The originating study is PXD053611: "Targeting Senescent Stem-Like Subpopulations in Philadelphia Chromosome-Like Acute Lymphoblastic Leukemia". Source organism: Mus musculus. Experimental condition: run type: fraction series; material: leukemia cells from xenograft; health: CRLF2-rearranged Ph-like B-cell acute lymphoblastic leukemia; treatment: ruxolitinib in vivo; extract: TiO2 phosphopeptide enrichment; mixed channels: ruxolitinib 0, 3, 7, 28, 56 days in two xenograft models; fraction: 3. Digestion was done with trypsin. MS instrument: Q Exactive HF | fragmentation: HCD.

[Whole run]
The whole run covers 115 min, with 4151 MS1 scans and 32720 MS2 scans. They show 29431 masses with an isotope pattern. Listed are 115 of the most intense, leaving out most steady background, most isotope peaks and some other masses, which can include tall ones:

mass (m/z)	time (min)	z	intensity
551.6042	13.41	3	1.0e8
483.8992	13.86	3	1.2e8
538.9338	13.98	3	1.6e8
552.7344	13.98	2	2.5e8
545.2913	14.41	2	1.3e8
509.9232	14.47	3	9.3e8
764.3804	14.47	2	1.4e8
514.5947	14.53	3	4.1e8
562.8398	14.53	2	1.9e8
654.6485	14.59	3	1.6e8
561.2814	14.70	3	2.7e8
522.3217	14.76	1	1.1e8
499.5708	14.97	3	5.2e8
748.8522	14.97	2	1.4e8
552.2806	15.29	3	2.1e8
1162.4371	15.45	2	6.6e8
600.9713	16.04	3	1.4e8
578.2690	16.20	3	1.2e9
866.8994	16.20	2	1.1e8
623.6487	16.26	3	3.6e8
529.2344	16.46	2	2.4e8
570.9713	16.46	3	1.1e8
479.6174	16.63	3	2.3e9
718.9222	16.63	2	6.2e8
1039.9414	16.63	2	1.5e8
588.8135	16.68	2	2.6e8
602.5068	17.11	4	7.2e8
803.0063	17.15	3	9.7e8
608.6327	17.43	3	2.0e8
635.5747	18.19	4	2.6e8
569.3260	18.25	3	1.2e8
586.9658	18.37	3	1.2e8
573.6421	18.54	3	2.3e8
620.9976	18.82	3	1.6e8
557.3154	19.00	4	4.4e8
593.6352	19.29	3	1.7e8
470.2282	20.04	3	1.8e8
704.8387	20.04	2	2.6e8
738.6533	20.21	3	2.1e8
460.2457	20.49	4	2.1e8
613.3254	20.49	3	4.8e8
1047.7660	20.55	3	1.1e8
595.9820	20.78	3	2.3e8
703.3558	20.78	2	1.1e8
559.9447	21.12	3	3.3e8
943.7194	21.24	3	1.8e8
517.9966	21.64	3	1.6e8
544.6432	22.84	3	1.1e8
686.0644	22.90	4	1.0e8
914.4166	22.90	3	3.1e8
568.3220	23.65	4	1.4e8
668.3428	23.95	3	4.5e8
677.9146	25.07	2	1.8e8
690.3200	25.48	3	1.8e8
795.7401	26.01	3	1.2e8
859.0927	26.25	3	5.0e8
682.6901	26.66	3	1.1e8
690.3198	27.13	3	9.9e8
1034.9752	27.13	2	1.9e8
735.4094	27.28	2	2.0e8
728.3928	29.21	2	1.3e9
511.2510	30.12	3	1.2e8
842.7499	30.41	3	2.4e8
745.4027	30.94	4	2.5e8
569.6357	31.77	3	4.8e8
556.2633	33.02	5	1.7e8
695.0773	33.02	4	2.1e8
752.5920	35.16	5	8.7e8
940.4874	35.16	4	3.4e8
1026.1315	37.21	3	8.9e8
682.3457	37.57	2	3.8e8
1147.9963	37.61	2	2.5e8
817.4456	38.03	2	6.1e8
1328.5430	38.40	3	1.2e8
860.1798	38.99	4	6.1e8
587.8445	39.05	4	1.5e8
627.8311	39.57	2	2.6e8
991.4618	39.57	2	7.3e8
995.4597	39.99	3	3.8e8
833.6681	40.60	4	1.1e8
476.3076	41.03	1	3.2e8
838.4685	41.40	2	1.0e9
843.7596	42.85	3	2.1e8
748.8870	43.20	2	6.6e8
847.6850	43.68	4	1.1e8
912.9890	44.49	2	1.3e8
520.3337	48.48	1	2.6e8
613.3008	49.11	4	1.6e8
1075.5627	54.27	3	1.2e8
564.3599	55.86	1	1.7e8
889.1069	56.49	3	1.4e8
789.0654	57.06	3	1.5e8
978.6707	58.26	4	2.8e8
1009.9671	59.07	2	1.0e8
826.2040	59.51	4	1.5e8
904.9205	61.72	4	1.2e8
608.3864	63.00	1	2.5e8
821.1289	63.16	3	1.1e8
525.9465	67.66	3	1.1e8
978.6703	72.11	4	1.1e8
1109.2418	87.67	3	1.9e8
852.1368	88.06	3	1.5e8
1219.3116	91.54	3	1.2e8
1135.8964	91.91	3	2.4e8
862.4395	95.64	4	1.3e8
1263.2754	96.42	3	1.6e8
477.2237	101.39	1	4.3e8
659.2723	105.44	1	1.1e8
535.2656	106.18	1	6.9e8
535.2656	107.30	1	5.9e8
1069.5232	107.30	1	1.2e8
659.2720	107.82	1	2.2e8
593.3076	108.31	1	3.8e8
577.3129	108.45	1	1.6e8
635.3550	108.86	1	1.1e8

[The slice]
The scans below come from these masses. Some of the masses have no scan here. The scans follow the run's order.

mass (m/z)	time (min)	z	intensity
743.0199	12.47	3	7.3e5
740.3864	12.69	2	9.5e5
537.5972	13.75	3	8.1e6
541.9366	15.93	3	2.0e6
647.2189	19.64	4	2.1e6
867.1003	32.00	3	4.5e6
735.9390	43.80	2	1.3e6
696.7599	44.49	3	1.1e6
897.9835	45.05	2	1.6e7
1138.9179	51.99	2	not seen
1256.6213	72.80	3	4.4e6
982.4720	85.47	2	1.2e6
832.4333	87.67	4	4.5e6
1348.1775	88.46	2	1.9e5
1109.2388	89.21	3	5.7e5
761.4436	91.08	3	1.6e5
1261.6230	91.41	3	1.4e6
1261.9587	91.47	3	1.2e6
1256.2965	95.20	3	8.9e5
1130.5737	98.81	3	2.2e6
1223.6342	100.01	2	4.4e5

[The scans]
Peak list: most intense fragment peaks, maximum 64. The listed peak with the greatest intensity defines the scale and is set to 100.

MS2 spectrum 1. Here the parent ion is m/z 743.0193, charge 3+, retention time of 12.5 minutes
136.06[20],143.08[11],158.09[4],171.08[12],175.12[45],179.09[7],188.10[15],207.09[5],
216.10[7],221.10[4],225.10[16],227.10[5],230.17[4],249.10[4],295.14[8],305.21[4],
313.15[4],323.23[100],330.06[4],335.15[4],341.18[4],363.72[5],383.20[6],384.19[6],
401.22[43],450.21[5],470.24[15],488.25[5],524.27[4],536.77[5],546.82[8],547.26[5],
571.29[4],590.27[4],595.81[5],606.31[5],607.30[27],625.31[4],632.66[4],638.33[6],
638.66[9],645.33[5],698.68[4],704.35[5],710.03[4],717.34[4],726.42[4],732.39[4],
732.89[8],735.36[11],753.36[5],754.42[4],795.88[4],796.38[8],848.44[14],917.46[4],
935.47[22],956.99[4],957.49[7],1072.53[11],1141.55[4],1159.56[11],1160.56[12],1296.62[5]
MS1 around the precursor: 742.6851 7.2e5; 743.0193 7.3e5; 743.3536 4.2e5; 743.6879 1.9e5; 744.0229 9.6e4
Ions assigned:
ion	m/z
y1+	175.12
y3+	401.22
y1-NH3+	158.09
y3-H2O+	383.20
y3-NH3+	384.19
y4-H3PO4+	470.24
y5-H3PO4+	607.30
y6-H3PO4+	735.36
y7-H3PO4+	848.44
y8-H3PO4+	935.47
y9-H3PO4+	1072.53
y9-H3PO4++	536.77
y10-H3PO4+	1159.56
y11-H3PO4+	1296.62
precursor-H3PO4+++	710.03
int(PSQ-H2O)	295.14
int(PSQ)	313.15
int(PSQH)	450.21
cleaved tag	305.21
y10-H3PO4+ 13C	1160.56
Peptide call: (tmtpro)-NTPSQHSHSIQHS(ph)PER at M+1
Probability correct: 0.85

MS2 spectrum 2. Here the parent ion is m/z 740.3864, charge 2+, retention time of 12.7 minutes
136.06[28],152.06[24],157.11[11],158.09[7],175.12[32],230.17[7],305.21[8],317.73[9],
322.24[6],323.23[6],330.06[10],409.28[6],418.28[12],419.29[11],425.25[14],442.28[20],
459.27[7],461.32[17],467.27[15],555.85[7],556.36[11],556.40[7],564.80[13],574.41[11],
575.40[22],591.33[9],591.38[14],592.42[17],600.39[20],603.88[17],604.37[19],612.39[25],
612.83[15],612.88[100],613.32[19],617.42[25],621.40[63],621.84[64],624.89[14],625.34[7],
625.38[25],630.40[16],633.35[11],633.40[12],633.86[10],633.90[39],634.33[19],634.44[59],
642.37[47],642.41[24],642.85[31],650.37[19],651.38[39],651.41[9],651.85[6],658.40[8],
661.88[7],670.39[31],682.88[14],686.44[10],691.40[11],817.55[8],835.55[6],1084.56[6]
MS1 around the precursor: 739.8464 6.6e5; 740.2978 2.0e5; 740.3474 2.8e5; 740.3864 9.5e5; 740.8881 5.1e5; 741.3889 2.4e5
Ions assigned: no ion series assigned
Peptide call: none found

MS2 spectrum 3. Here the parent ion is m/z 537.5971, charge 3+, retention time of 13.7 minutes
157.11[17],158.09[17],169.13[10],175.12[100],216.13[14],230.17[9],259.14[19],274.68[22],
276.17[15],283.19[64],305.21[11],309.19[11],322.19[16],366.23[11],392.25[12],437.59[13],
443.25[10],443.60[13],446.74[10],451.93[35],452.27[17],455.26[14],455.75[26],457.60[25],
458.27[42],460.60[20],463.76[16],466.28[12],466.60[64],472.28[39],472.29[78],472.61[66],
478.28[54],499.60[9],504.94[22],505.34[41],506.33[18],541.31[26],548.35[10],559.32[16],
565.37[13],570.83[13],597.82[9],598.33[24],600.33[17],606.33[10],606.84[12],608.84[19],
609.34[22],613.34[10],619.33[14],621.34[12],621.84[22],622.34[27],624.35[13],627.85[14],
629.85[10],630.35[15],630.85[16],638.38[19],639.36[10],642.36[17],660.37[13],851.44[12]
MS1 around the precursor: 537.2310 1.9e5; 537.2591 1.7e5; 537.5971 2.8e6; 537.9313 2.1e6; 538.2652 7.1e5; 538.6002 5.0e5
Ions assigned:
ion	m/z
y1+	175.12
y2+	276.17
y4+	472.29
y5+	559.32
b1+	392.25
b2+	548.35
b2++	274.68
y1-H2O+	157.11
y1-NH3+	158.09
y2-NH3+	259.14
y4-NH3+	455.26
y5-H2O+	541.31
y6-H3PO4+	642.36
b3-H3PO4++	309.19
precursor-H3PO4+++	504.94
cleaved tag	305.21
Peptide call: (tmtpro)-SRS(ph)RT(ph)SPVTR
Probability correct: 0.60
Next best: (tmtpro)-SRS(ph)RTS(ph)PVTR [0.35]
Same sequence; the site is what is uncertain.

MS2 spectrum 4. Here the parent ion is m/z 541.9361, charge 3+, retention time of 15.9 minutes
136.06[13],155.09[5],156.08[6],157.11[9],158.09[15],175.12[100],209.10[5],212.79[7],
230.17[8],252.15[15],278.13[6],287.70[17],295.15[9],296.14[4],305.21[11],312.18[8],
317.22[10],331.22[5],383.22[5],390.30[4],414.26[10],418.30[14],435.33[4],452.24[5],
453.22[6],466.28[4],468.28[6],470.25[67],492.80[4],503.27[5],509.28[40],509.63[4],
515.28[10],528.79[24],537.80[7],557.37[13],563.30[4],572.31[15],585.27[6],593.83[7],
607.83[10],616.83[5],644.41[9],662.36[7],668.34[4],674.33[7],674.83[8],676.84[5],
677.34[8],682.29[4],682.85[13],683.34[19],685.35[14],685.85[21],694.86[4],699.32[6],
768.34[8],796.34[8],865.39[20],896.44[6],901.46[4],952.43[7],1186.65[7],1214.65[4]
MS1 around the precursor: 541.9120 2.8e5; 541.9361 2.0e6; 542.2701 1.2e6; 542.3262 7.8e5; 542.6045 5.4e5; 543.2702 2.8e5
Ions assigned:
ion	m/z
y1+	175.12
y2+	312.18
y3+	383.22
y4+	470.25
y5+	585.27
y6+	699.32
b1+	418.30
b2++	287.70
b3++	331.22
y1-H2O+	157.11
y1-NH3+	158.09
y2-NH3+	295.15
y4-H2O+	452.24
y4-NH3+	453.22
y6-NH3+	682.29
y7-H3PO4+	768.34
y8-H3PO4+	865.39
y9-H3PO4+	952.43
b2-NH3+	557.37
b3-NH3+	644.41
b5-H3PO4++	414.26
b7-H3PO4++	528.79
b8-H3PO4++	572.31
b9-H3PO4+	1214.65
b9-H3PO4++	607.83
a1+	390.30
precursor-H3PO4+++	509.28
int(AH)	209.10
int(SAH-H2O)	278.13
int(SAH)	296.14
cleaved tag	305.21
Peptide call: (tmtpro)-LRSPS(ph)NDSAHR
Probability correct: 0.99

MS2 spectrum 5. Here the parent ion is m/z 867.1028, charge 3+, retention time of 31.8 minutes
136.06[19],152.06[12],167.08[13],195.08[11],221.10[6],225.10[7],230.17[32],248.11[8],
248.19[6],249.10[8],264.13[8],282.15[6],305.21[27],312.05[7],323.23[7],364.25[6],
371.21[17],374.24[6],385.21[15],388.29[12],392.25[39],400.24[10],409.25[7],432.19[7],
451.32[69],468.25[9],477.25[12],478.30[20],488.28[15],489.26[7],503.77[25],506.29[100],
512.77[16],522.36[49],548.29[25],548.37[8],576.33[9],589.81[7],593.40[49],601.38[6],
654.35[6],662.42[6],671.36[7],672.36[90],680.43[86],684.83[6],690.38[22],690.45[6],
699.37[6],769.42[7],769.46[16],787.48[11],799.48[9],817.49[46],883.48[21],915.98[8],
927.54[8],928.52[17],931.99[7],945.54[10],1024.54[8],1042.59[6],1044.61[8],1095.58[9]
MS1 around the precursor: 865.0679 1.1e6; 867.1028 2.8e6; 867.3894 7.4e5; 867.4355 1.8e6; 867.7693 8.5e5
Ions assigned:
ion	m/z
y1+	451.32
y2+	522.36
y3+	593.40
y4+	680.43
y5+	817.49
y5++	409.25
y6+	945.54
y7+	1044.61
b1+	392.25
b2+	506.29
b4+	690.38
y4-H2O+	662.42
y5-H2O+	799.48
y5-H2O++	400.24
y6-H2O+	927.54
y6-NH3+	928.52
b2-H2O+	488.28
b2-NH3+	489.26
b4-H2O+	672.36
b5-H2O+	769.42
b8-H3PO4+	1024.54
b9-H3PO4+	1095.58
a1+	364.25
a2+	478.30
int(HS)	225.10
int(PSP-H2O)	264.13
int(PSP)	282.15
cleaved tag	305.21
Peptide call: (tmtpro)-SNPSPPS(ph)AAM(ox)GSAVQHSAAK(tmtpro)
Probability correct: 0.55
Next best: (tmtpro)-SNPS(ph)PPSAAM(ox)GSAVQHSAAK(tmtpro) [0.45]
Same sequence; the site is what is uncertain.

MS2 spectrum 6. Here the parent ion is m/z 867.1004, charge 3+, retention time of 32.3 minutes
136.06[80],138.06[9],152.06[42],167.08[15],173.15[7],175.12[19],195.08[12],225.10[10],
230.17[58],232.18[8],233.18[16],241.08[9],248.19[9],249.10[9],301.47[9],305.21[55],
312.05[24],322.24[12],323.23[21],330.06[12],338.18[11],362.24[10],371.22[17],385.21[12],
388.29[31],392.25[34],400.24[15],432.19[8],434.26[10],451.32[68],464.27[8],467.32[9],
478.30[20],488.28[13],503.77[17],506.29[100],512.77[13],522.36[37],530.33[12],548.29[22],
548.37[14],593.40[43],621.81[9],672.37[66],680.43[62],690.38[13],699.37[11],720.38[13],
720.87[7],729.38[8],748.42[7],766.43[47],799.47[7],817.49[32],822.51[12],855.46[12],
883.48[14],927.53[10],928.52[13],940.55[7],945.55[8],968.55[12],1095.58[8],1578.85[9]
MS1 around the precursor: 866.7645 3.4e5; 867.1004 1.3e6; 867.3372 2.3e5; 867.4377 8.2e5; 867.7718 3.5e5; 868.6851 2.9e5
Ions assigned:
ion	m/z
y1+	451.32
y2+	522.36
y3+	593.40
y4+	680.43
y5+	817.49
y6+	945.55
b1+	392.25
b2+	506.29
y5-H2O+	799.47
y5-H2O++	400.24
y6-H2O+	927.53
y6-NH3+	928.52
y6-H2O++	464.27
b2-H2O+	488.28
b4-H3PO4+	672.37
b9-H3PO4+	1095.58
a2+	478.30
int(HS)	225.10
cleaved tag	305.21
Peptide call: (tmtpro)-SNPS(ph)PPSAAM(ox)GSAVQHSAAK(tmtpro)
Probability correct: 0.50
Next best: (tmtpro)-SNPSPPS(ph)AAM(ox)GSAVQHSAAK(tmtpro) [0.45]
Same sequence; the site is what is uncertain.

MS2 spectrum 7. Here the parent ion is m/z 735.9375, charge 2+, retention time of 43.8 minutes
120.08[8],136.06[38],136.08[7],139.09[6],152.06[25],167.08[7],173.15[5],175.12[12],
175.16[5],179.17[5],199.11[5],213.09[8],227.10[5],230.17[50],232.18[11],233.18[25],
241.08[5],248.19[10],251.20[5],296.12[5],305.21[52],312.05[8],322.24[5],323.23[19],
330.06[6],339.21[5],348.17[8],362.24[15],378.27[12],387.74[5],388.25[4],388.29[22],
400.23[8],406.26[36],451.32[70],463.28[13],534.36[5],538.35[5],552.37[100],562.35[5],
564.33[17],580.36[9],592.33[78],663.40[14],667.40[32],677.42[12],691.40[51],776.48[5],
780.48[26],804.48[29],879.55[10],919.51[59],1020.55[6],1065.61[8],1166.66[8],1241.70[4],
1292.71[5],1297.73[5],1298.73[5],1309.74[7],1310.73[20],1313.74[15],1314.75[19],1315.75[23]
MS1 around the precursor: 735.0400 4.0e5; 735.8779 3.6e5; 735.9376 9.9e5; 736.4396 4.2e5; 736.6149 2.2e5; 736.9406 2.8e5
Ions assigned:
ion	m/z
y1+	451.32
y2+	552.37
y3+	667.40
y4+	780.48
y5+	879.55
y7+	1065.61
b1+	406.26
b2+	463.28
b3+	592.33
b4+	691.40
b5+	804.48
b6+	919.51
b7+	1020.55
y2-H2O+	534.36
a1+	378.27
a3+	564.33
a4+	663.40
a5+	776.48
cleaved tag	305.21
Peptide call: (tmtpro)-TGEVIDTK(tmtpro)
Probability correct: 0.99

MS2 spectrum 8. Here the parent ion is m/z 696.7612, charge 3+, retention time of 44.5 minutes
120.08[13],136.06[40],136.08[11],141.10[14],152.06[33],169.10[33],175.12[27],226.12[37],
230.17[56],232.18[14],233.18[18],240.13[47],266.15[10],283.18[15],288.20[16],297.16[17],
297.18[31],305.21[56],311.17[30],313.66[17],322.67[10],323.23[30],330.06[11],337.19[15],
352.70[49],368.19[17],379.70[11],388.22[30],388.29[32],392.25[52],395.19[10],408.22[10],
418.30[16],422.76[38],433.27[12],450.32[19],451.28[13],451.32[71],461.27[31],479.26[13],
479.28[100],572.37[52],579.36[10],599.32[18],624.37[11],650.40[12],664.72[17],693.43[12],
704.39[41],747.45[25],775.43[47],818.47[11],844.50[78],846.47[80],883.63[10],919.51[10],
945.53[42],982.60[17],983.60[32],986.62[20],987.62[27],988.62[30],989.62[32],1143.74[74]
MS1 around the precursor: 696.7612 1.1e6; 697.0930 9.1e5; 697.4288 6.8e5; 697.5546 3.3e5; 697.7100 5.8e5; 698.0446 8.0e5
Ions assigned:
ion	m/z
y1+	451.32
y2+	883.63
y4+	1143.74
y4++	572.37
b1+	392.25
b2+	479.28
b4+	704.39
b5+	775.43
b6+	846.47
b7+	945.53
b2-H2O+	461.27
a2+	451.28
a6+	818.47
int(PQA)	297.16
int(PQAA)	368.19
int(PYK(tmtpro))	693.43
imm Y	136.08
cleaved tag	305.21
Peptide call: (tmtpro)-SSPQAAVPYK(tmtpro)K(tmtpro)
Probability correct: 0.99

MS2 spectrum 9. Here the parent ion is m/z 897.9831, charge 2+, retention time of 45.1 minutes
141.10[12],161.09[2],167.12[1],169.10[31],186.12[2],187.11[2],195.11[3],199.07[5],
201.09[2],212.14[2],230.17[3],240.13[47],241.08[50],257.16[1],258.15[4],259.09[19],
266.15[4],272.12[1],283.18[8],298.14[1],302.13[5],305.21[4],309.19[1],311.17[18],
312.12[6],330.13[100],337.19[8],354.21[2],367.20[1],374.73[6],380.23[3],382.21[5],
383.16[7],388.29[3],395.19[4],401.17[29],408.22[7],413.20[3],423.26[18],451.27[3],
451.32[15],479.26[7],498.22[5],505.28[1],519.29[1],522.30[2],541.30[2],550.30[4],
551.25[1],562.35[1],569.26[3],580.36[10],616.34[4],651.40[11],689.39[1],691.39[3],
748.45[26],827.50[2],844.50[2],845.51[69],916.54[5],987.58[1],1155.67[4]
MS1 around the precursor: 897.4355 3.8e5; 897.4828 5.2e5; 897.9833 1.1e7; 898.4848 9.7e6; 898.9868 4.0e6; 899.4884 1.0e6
Ions assigned:
ion	m/z
y1+	451.32
y2+	580.36
y3+	651.40
y4+	748.45
y5+	845.51
y6+	916.54
y7+	987.58
y9+	1155.67
b2+	259.09
b3+	330.13
b4+	401.17
b5+	498.22
b6+	569.26
y2-H2O+	562.35
y5-H2O+	827.50
y12-NH3++	689.39
b2-H2O+	241.08
b3-H2O+	312.12
b4-H2O+	383.16
b6-H2O+	551.25
a3+	302.13
int(AP-CO)	141.10
int(PP-CO)	167.12
int(AP)	169.10
int(PP)	195.11
int(EA)	201.09
int(AAP)	240.13
int(APP)	266.15
int(EAA)	272.12
int(PAE)	298.14
int(AAPA)	311.17
int(PAAP)	337.19
int(PPAE)	395.19
int(PAAPA)	408.22
int(PAAPAA)	479.26
int(PAAAPP)	505.28
cleaved tag	305.21
Peptide call: (ac)-SEAAPAAPAAAPPAEK(tmtpro)
Probability correct: 0.99

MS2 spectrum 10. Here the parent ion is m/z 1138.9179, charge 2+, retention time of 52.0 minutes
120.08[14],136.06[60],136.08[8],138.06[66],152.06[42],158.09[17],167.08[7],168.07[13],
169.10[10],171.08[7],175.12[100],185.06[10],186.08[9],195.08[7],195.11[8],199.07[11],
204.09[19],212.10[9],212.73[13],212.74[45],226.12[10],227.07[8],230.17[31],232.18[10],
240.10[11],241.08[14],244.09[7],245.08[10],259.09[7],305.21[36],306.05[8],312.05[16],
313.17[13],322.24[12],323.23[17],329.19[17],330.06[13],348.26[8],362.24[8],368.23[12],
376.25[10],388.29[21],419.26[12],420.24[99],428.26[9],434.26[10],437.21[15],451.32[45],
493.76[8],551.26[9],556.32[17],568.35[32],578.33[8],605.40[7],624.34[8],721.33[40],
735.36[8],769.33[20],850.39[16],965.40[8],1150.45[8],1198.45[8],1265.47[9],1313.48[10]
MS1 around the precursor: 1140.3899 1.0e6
Ions assigned: no ion series assigned
Peptide call: no peptide assigned

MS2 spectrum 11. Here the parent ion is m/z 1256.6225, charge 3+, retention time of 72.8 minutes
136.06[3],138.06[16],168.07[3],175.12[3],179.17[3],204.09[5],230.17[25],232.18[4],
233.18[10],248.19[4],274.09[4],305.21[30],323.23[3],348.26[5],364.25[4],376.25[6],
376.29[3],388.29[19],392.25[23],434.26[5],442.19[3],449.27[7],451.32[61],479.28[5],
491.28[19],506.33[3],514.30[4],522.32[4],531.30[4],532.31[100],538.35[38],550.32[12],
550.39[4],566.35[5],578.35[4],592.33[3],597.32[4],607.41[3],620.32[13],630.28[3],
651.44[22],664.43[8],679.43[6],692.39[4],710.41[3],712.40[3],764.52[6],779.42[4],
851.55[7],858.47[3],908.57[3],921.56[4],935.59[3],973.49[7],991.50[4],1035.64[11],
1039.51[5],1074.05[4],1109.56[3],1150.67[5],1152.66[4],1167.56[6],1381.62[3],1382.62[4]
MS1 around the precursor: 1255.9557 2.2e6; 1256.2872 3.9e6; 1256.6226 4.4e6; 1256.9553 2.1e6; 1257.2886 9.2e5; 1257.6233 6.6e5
Ions assigned:
ion	m/z
y1+	451.32
y2+	538.35
y3+	651.44
y4+	764.52
y5+	851.55
b1+	392.25
b2+	449.27
b3+	550.32
b7+	991.50
b10+	1382.62
b3-H2O+	532.31
b6-H2O+	858.47
b7-H2O+	973.49
a1+	364.25
a3+	522.32
int(PTQD)	442.19
cleaved tag	305.21
Peptide call: (tmtpro)-SGTPTQDEMMDK(tmtpro)PTSSS(ph)VDTMSLLSK(tmtpro) at M+2
Probability correct: 0.20
Next best: (tmtpro)-SGTPTQDEMMDK(tmtpro)PTSSSVDT(ph)MSLLSK(tmtpro) at M+2 [0.20]; (tmtpro)-SGTPTQDEMMDK(tmtpro)PTSS(ph)SVDTMSLLSK(tmtpro) at M+2 [0.15]; (tmtpro)-SGTPTQDEMMDK(tmtpro)PTS(ph)SSVDTMSLLSK(tmtpro) at M+2 [0.15]
Same sequence; the site is what is uncertain.

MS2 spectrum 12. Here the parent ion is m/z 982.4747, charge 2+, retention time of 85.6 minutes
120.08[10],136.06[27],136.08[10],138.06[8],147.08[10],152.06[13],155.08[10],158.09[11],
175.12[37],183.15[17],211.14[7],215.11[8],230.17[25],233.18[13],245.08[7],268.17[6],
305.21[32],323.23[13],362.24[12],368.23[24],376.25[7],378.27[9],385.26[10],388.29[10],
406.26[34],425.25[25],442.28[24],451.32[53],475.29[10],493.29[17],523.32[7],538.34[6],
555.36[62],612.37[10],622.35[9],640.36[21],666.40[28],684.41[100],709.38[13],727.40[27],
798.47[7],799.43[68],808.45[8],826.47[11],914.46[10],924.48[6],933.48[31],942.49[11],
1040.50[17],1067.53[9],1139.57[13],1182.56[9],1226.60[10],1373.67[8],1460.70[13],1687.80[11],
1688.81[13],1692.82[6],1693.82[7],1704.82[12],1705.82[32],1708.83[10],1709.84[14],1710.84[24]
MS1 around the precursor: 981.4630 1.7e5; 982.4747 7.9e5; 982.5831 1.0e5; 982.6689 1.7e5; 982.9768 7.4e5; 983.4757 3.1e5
Ions assigned:
ion	m/z
y1+	175.12
y3+	385.26
y4+	442.28
y5+	555.36
y6+	684.41
y7+	799.43
y8+	914.46
b1+	406.26
b2+	493.29
b3+	640.36
b4+	727.40
b5+	826.47
y1-NH3+	158.09
y3-NH3+	368.23
y4-NH3+	425.25
y5-NH3+	538.34
y6-H2O+	666.40
y10-H3PO4+	1040.50
y11-H3PO4+	1139.57
y12-H3PO4+	1226.60
y13-H3PO4+	1373.67
y14-H3PO4+	1460.70
b2-H2O+	475.29
b3-H2O+	622.35
b4-H2O+	709.38
b5-H2O+	808.45
b8-H3PO4+	1067.53
b9-H3PO4+	1182.56
a1+	378.27
a3+	612.37
a5+	798.47
precursor-H3PO4++	933.48
int(GP)	155.08
int(PI-CO)	183.15
int(PI)	211.14
int(DE)	245.08
int(LGP)	268.17
imm F	120.08
cleaved tag	305.21
Peptide call: (tmtpro)-TSFSVGS(ph)DDELGPIR
Probability correct: 0.99

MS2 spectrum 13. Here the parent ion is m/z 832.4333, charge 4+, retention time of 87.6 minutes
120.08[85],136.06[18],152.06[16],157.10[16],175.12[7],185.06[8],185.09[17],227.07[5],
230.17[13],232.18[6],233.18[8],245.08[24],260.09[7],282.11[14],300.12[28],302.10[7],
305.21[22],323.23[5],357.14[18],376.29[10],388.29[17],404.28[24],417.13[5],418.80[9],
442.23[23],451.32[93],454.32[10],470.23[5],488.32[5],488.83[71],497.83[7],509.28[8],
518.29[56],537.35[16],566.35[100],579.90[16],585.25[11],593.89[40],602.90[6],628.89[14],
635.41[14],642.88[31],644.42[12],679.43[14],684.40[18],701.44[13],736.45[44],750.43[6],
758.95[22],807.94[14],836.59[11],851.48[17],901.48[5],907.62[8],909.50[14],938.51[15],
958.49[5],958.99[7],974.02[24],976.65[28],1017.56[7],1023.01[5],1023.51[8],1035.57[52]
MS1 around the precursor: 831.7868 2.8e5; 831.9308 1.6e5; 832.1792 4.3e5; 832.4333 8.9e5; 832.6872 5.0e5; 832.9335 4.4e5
Ions assigned:
ion	m/z
y1+	451.32
y2+	566.35
y3+	679.43
y4+	736.45
y5+	851.48
y6+	938.51
y7+	1035.57
y7++	518.29
b1+	404.28
b2+	836.59
b2++	418.80
b3+	907.62
b3++	454.32
b6++	642.88
b8++	750.43
b9++	807.94
b12++	958.49
b13++	1023.01
y7-H2O+	1017.56
y7-H2O++	509.28
b4-H3PO4+	976.65
b4-H3PO4++	488.83
b5-H3PO4++	537.35
b6-H3PO4++	593.89
b7-H3PO4++	644.42
b7-H2O++	684.40
b8-H3PO4++	701.44
b9-H3PO4++	758.95
b12-H3PO4++	909.50
b13-H3PO4++	974.02
a1+	376.29
int(PS-CO)	157.10
int(PS)	185.09
int(ED-H2O)	227.07
int(ED)	245.08
int(SDG)	260.09
int(PSD-H2O)	282.11
int(PSD)	300.12
int(DGE)	302.10
int(PSDG)	357.14
int(DGED)	417.13
int(PSDGL)	470.23
int(PSDGLD)	585.25
imm F	120.08
cleaved tag	305.21
b12++ 13C	958.99
b13++ 13C	1023.51
Peptide call: (tmtpro)-VK(tmtpro)AS(ph)PITNDGEDEFVPSDGLDK(tmtpro) at M+1
Probability correct: 0.99

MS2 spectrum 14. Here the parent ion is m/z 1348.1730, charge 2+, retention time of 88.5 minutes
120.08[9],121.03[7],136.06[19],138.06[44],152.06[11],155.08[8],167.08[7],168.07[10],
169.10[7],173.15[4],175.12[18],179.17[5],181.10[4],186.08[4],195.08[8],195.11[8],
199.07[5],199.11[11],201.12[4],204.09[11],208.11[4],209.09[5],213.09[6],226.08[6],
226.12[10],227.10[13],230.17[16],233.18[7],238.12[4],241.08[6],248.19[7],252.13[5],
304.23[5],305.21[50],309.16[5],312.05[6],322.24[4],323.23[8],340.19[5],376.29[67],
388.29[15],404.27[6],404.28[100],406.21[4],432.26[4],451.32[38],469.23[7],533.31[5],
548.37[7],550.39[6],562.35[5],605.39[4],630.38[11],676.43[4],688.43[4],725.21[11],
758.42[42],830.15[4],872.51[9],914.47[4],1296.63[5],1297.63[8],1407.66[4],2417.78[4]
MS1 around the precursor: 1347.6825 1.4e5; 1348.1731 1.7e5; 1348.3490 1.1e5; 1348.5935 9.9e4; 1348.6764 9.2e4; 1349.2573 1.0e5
Ions assigned:
ion	m/z
y1+	175.12
y4+	432.26
y5+	533.31
y7+	758.42
b1+	404.28
b3+	630.38
b5+	872.51
y9-H3PO4+	914.47
y13-H3PO4+	1296.63
a1+	376.29
int(PEI)	340.19
int(PEIE)	469.23
cleaved tag	305.21
y13-H3PO4+ 13C	1297.63
Peptide call: (tmtpro)-VPEIEVTVEGPNNSS(ph)PQTSAVR at M+1
Probability correct: 0.80
Next best: (tmtpro)-VPEIEVTVEGPNNS(ph)SPQTSAVR at M+1 [0.10]
Same sequence; the site is what is uncertain.

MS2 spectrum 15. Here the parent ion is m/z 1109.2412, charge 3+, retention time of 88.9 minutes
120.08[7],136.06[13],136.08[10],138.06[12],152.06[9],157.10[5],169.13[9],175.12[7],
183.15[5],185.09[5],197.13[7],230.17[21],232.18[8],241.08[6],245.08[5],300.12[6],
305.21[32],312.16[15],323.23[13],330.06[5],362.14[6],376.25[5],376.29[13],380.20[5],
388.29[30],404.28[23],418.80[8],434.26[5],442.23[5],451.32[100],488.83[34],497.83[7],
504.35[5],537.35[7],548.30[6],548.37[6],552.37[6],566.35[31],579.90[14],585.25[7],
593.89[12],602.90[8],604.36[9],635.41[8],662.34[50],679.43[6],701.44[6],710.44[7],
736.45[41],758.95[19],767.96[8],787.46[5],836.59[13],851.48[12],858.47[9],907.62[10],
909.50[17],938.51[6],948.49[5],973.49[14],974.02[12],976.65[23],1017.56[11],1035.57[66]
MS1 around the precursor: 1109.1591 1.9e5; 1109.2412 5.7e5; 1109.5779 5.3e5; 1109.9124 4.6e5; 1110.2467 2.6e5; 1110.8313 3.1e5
Ions assigned:
ion	m/z
y1+	451.32
y2+	566.35
y3+	679.43
y4+	736.45
y5+	851.48
y6+	938.51
y7+	1035.57
b1+	404.28
b2+	836.59
b2++	418.80
b3+	907.62
y7-H2O+	1017.56
b4-H3PO4+	976.65
b4-H3PO4++	488.83
b5-H3PO4++	537.35
b6-H3PO4++	593.89
b8-H3PO4++	701.44
b9-H3PO4++	758.95
b10-H3PO4++	787.46
b12-H3PO4++	909.50
b13-H3PO4++	974.02
a1+	376.29
int(PS-CO)	157.10
int(VP-CO)	169.13
int(PS)	185.09
int(VP)	197.13
int(ED)	245.08
int(PSD)	300.12
int(K(tmtpro)A)	504.35
int(PSDGLD)	585.25
imm F	120.08
cleaved tag	305.21
Peptide call: (tmtpro)-VK(tmtpro)AS(ph)PITNDGEDEFVPSDGLDK(tmtpro)
Probability correct: 0.99

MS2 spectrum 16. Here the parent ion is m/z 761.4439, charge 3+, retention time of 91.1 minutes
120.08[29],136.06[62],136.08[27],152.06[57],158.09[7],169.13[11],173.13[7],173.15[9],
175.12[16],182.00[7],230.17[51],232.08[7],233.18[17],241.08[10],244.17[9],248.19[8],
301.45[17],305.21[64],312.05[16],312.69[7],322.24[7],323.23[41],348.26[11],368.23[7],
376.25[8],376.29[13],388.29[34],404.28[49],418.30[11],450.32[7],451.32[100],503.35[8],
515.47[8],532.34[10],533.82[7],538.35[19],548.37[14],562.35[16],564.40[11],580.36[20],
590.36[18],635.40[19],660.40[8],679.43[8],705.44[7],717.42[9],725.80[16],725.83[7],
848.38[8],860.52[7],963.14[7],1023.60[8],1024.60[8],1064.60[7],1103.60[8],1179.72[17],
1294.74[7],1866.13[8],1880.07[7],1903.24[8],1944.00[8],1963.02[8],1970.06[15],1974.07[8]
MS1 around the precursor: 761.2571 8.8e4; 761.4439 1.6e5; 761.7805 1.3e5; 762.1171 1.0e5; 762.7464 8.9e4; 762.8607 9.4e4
Ions assigned:
ion	m/z
y1+	451.32
y2+	538.35
y3+	635.40
y7++	533.82
y8+	1179.72
y8++	590.36
y9+	1294.74
b1+	404.28
b2+	532.34
b3+	660.40
b5+	860.52
b7+	1103.60
a1+	376.29
imm F	120.08
cleaved tag	305.21
Peptide call: (tmtpro)-VQQTVQDLFGRAPSK(tmtpro)
Probability correct: 0.99

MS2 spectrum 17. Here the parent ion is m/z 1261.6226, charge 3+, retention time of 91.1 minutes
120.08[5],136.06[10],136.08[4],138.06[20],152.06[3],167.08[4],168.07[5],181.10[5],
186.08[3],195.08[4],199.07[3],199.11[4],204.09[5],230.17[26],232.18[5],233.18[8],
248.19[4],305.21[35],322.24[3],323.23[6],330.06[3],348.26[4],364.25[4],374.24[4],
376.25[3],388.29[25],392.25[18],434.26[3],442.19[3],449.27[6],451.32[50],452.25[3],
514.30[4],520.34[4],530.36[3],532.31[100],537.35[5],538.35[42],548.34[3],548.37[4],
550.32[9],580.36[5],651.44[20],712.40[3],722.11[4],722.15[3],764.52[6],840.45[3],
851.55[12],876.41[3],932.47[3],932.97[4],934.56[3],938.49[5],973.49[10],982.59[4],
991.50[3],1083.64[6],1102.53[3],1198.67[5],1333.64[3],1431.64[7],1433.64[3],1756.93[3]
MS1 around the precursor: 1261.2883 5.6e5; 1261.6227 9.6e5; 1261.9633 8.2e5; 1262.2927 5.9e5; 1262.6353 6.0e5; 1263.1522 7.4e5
Ions assigned:
ion	m/z
y1+	451.32
y2+	538.35
y3+	651.44
y4+	764.52
y5+	851.55
y6+	982.59
y7+	1083.64
y8+	1198.67
y14+	1756.93
b1+	392.25
b2+	449.27
b3+	550.32
y2-H2O+	520.34
b3-H2O+	532.31
b7-H3PO4+	973.49
b8-H3PO4+	1102.53
a1+	364.25
int(TP-H2O)	181.10
int(TP)	199.11
int(K(tmtpro)P)	530.36
int(DK(tmtpro))	548.34
cleaved tag	305.21
Peptide call: (tmtpro)-SGTPT(ph)QDEM(ox)MDK(tmtpro)PTSSSVDTMSLLSK(tmtpro) at M+1
Probability correct: 0.30
Next best: (tmtpro)-SGTPT(ph)QDEMM(ox)DK(tmtpro)PTSSSVDTMSLLSK(tmtpro) at M+1 [0.30]; (tmtpro)-SGT(ph)PTQDEM(ox)MDK(tmtpro)PTSSSVDTMSLLSK(tmtpro) at M+1 [0.25]
Same sequence; the site is what is uncertain.

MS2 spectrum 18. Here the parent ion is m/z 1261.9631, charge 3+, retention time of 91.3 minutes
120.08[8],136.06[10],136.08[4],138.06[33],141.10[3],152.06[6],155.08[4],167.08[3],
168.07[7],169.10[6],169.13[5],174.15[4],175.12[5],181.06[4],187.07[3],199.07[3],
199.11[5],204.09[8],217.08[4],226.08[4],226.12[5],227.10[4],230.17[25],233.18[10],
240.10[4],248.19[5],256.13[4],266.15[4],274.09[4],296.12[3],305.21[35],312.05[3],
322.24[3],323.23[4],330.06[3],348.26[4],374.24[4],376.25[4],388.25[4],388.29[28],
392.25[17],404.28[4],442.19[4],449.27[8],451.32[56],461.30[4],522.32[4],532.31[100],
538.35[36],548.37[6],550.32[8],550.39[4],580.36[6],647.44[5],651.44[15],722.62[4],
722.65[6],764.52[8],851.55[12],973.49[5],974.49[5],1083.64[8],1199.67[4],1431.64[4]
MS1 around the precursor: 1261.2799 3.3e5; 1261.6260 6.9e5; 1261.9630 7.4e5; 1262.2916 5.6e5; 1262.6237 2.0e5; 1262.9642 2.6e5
Ions assigned:
ion	m/z
y1+	451.32
y2+	538.35
y3+	651.44
y4+	764.52
y5+	851.55
y7+	1083.64
b1+	392.25
b2+	449.27
b3-H3PO4+	532.31
b7-H3PO4+	973.49
int(DT-H2O)	199.07
int(PT)	199.11
int(DT)	217.08
int(PTQD)	442.19
cleaved tag	305.21
b7-H3PO4+ 13C	974.49
Peptide call: (tmtpro)-SGT(ph)PTQDEM(ox)MDK(tmtpro)PTSSSVDTMSLLSK(tmtpro) at M+2
Probability correct: 0.25
Next best: (tmtpro)-SGTPT(ph)QDEM(ox)MDK(tmtpro)PTSSSVDTMSLLSK(tmtpro) at M+2 [0.25]; (tmtpro)-SGTPT(ph)QDEMM(ox)DK(tmtpro)PTSSSVDTMSLLSK(tmtpro) at M+2 [0.25]
Same sequence; the site is what is uncertain.

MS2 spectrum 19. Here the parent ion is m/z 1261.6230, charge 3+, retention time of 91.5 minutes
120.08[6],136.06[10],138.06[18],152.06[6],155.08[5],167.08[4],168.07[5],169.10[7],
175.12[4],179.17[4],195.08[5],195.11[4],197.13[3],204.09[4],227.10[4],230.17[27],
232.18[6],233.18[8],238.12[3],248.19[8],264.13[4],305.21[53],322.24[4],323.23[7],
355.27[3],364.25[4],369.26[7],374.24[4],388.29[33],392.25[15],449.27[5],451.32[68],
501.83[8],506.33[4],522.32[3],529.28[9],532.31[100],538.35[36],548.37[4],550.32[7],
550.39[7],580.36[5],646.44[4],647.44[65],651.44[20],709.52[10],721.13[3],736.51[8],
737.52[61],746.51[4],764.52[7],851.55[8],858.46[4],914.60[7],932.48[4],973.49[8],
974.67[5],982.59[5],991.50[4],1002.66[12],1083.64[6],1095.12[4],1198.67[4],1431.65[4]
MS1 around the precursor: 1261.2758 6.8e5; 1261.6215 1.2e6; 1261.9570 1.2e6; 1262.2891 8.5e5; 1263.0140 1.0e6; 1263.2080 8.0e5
Ions assigned:
ion	m/z
y1+	451.32
y2+	538.35
y3+	651.44
y4+	764.52
y5+	851.55
y6+	982.59
y7+	1083.64
y8+	1198.67
y15++	1095.12
b1+	392.25
b2+	449.27
b3+	550.32
y4-H2O+	746.51
b3-H2O+	532.31
b6-H3PO4+	858.46
b7-H3PO4+	973.49
a1+	364.25
a3+	522.32
cleaved tag	305.21
Peptide call: (tmtpro)-SGTPT(ph)QDEM(ox)MDK(tmtpro)PTSSSVDTMSLLSK(tmtpro) at M+1
Probability correct: 0.40
Next best: (tmtpro)-SGT(ph)PTQDEM(ox)MDK(tmtpro)PTSSSVDTMSLLSK(tmtpro) at M+1 [0.35]; (tmtpro)-SGTPTQDEM(ox)MDK(tmtpro)PTSSS(ph)VDTMSLLSK(tmtpro) at M+1 [0.05]; (tmtpro)-SGTPTQDEM(ox)MDK(tmtpro)PTSS(ph)SVDTMSLLSK(tmtpro) at M+1 [0.05]
Same sequence; the site is what is uncertain.

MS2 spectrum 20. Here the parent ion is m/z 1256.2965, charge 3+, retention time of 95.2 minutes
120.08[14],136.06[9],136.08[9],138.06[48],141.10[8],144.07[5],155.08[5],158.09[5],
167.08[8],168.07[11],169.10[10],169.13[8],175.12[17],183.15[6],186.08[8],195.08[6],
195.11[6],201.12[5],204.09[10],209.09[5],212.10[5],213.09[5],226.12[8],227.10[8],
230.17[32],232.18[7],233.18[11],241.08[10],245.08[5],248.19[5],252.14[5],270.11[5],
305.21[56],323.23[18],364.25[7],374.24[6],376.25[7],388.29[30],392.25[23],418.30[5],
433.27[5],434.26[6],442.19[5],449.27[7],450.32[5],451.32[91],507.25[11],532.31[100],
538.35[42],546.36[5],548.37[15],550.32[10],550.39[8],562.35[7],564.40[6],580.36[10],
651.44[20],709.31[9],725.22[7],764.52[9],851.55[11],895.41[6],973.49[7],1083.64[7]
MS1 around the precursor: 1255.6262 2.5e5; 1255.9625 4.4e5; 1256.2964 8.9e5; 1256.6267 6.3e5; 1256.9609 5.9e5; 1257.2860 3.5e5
Ions assigned:
ion	m/z
y1+	451.32
y2+	538.35
y3+	651.44
y4+	764.52
y5+	851.55
y7+	1083.64
b1+	392.25
b2+	449.27
b3-H3PO4+	532.31
b7-H3PO4+	973.49
a1+	364.25
int(PTQD)	442.19
cleaved tag	305.21
Peptide call: (tmtpro)-SGT(ph)PTQDEMMDK(tmtpro)PTSSSVDTMSLLSK(tmtpro) at M+1
Probability correct: 0.50
Next best: (tmtpro)-SGTPT(ph)QDEMMDK(tmtpro)PTSSSVDTMSLLSK(tmtpro) at M+1 [0.35]
Same sequence; the site is what is uncertain.

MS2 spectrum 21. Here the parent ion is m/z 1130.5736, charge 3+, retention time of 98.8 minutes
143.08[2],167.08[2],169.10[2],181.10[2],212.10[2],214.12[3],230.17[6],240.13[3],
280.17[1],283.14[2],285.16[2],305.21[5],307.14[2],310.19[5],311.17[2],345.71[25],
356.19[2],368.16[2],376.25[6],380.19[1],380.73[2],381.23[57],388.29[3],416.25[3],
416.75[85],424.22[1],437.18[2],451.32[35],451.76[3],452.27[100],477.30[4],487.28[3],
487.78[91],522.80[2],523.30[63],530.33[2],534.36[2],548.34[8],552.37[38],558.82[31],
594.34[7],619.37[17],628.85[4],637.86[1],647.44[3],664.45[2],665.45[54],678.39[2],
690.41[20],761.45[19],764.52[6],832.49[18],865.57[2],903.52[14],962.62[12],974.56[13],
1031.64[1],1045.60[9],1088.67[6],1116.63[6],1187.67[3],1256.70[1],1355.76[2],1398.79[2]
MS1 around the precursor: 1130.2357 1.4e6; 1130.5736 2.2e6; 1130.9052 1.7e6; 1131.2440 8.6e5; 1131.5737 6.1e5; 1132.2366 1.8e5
Ions assigned:
ion	m/z
y1+	451.32
y2+	552.37
y3+	665.45
y4+	764.52
y5+	865.57
y6+	962.62
b1+	376.25
b2+	477.30
b3+	548.34
b4+	619.37
b5+	690.41
b6+	761.45
b7+	832.49
b8+	903.52
b9+	974.56
b10+	1045.60
b11+	1116.63
b12+	1187.67
y2-H2O+	534.36
y3-H2O+	647.44
y7-H3PO4+	1031.64
y8-H3PO4+	1088.67
b3-H2O+	530.33
b13-H3PO4+	1256.70
b14-H3PO4+	1355.76
int(AAA)	214.12
int(AAAA)	285.16
cleaved tag	305.21
Peptide call: (tmtpro)-ATAAAAAAAAAAS(ph)VASASSSSTAGS(ph)PTVLTK(tmtpro) at M+1
Probability correct: 0.60
Next best: (tmtpro)-ATAAAAAAAAAASVAS(ph)ASSSSTAGS(ph)PTVLTK(tmtpro) at M+1 [0.05]; (tmtpro)-ATAAAAAAAAAASVASASSSS(ph)TAGS(ph)PTVLTK(tmtpro) at M+1 [0.05]; (tmtpro)-ATAAAAAAAAAASVASASSS(ph)STAGS(ph)PTVLTK(tmtpro) at M+1 [0.05]
Same sequence; the site is what is uncertain.

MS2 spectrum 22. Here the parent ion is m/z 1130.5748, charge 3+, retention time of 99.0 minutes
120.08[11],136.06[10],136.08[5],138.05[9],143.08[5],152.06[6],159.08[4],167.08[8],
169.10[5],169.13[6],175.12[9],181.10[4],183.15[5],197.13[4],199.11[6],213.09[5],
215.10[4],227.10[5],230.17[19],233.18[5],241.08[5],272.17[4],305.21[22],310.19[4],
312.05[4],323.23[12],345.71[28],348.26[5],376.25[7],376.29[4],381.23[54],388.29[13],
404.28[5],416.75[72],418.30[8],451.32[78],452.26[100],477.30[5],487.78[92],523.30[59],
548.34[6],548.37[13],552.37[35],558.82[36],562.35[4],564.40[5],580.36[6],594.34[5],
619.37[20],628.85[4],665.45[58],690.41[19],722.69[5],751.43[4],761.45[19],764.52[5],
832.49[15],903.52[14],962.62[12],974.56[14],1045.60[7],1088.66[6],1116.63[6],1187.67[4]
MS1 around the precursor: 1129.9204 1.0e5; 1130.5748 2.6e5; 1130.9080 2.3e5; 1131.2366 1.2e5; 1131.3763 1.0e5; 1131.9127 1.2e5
Ions assigned:
ion	m/z
y1+	451.32
y2+	552.37
y3+	665.45
y4+	764.52
y6+	962.62
b1+	376.25
b2+	477.30
b3+	548.34
b4+	619.37
b5+	690.41
b6+	761.45
b7+	832.49
b8+	903.52
b9+	974.56
b10+	1045.60
b11+	1116.63
b12+	1187.67
y8-H3PO4+	1088.66
a1+	348.26
cleaved tag	305.21
Peptide call: (tmtpro)-ATAAAAAAAAAAS(ph)VASASSSSTAGS(ph)PTVLTK(tmtpro) at M+1
Probability correct: 0.65
Next best: (tmtpro)-ATAAAAAAAAAASVASASSSST(ph)AGS(ph)PTVLTK(tmtpro) at M+1 [0.05]; (tmtpro)-ATAAAAAAAAAASVASASSSS(ph)TAGS(ph)PTVLTK(tmtpro) at M+1 [0.05]
Same sequence; the site is what is uncertain.

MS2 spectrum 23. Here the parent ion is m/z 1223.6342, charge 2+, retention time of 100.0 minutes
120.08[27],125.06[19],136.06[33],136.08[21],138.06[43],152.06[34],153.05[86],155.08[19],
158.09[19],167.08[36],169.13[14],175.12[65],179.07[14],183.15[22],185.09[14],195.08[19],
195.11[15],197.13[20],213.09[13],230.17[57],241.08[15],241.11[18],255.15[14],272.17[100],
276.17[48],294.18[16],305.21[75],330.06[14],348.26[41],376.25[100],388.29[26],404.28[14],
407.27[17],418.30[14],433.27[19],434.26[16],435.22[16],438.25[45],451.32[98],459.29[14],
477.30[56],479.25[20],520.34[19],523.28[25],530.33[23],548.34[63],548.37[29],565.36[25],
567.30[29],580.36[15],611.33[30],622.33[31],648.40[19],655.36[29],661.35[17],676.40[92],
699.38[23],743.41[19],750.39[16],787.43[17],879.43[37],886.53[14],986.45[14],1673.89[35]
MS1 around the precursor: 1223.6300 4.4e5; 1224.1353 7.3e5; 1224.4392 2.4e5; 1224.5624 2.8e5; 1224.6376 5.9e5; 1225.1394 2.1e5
Ions assigned:
ion	m/z
y1+	175.12
y2+	272.17
b1+	376.25
b2+	477.30
b3+	548.34
b4+	676.40
b6+	886.53
y1-NH3+	158.09
y2-NH3+	255.15
y4-H3PO4+	438.25
y6-H3PO4+	622.33
y7-H3PO4+	750.39
y8-H3PO4+	879.43
b2-H2O+	459.29
b3-H2O+	530.33
a1+	348.26
a3+	520.34
a4+	648.40
cleaved tag	305.21
Peptide call: (tmtpro)-ATAQPIIEILDEQPSPS(ph)PR
Probability correct: 0.98

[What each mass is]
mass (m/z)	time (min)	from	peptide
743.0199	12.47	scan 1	(tmtpro)-NTPSQHSHSIQHS(ph)PER at M+1
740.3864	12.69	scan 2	unlabelled
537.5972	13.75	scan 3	(tmtpro)-SRS(ph)RT(ph)SPVTR (site uncertain)
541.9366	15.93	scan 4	(tmtpro)-LRSPS(ph)NDSAHR
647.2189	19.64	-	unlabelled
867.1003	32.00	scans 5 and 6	(tmtpro)-SNPSPPS(ph)AAM(ox)GSAVQHSAAK(tmtpro) (site uncertain)
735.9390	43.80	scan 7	(tmtpro)-TGEVIDTK(tmtpro)
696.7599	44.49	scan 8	(tmtpro)-SSPQAAVPYK(tmtpro)K(tmtpro)
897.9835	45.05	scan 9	(ac)-SEAAPAAPAAAPPAEK(tmtpro)
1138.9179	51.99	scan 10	unlabelled
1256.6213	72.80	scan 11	(tmtpro)-SGTPTQDEMMDK(tmtpro)PTSSS(ph)VDTMSLLSK(tmtpro) at M+2 (only a guess)
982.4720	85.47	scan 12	(tmtpro)-TSFSVGS(ph)DDELGPIR
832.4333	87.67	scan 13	(tmtpro)-VK(tmtpro)AS(ph)PITNDGEDEFVPSDGLDK(tmtpro) at M+1
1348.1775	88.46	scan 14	(tmtpro)-VPEIEVTVEGPNNSS(ph)PQTSAVR at M+1 (site uncertain)
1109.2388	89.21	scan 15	(tmtpro)-VK(tmtpro)AS(ph)PITNDGEDEFVPSDGLDK(tmtpro)
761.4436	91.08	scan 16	(tmtpro)-VQQTVQDLFGRAPSK(tmtpro)
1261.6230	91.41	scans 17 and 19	(tmtpro)-SGTPT(ph)QDEM(ox)MDK(tmtpro)PTSSSVDTMSLLSK(tmtpro) at M+1 (site uncertain)
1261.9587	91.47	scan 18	(tmtpro)-SGT(ph)PTQDEM(ox)MDK(tmtpro)PTSSSVDTMSLLSK(tmtpro) at M+2 (only a guess)
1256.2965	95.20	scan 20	(tmtpro)-SGT(ph)PTQDEMMDK(tmtpro)PTSSSVDTMSLLSK(tmtpro) at M+1 (site uncertain)
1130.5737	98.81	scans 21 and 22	(tmtpro)-ATAAAAAAAAAAS(ph)VASASSSSTAGS(ph)PTVLTK(tmtpro) at M+1 (uncertain)
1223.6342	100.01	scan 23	(tmtpro)-ATAQPIIEILDEQPSPS(ph)PR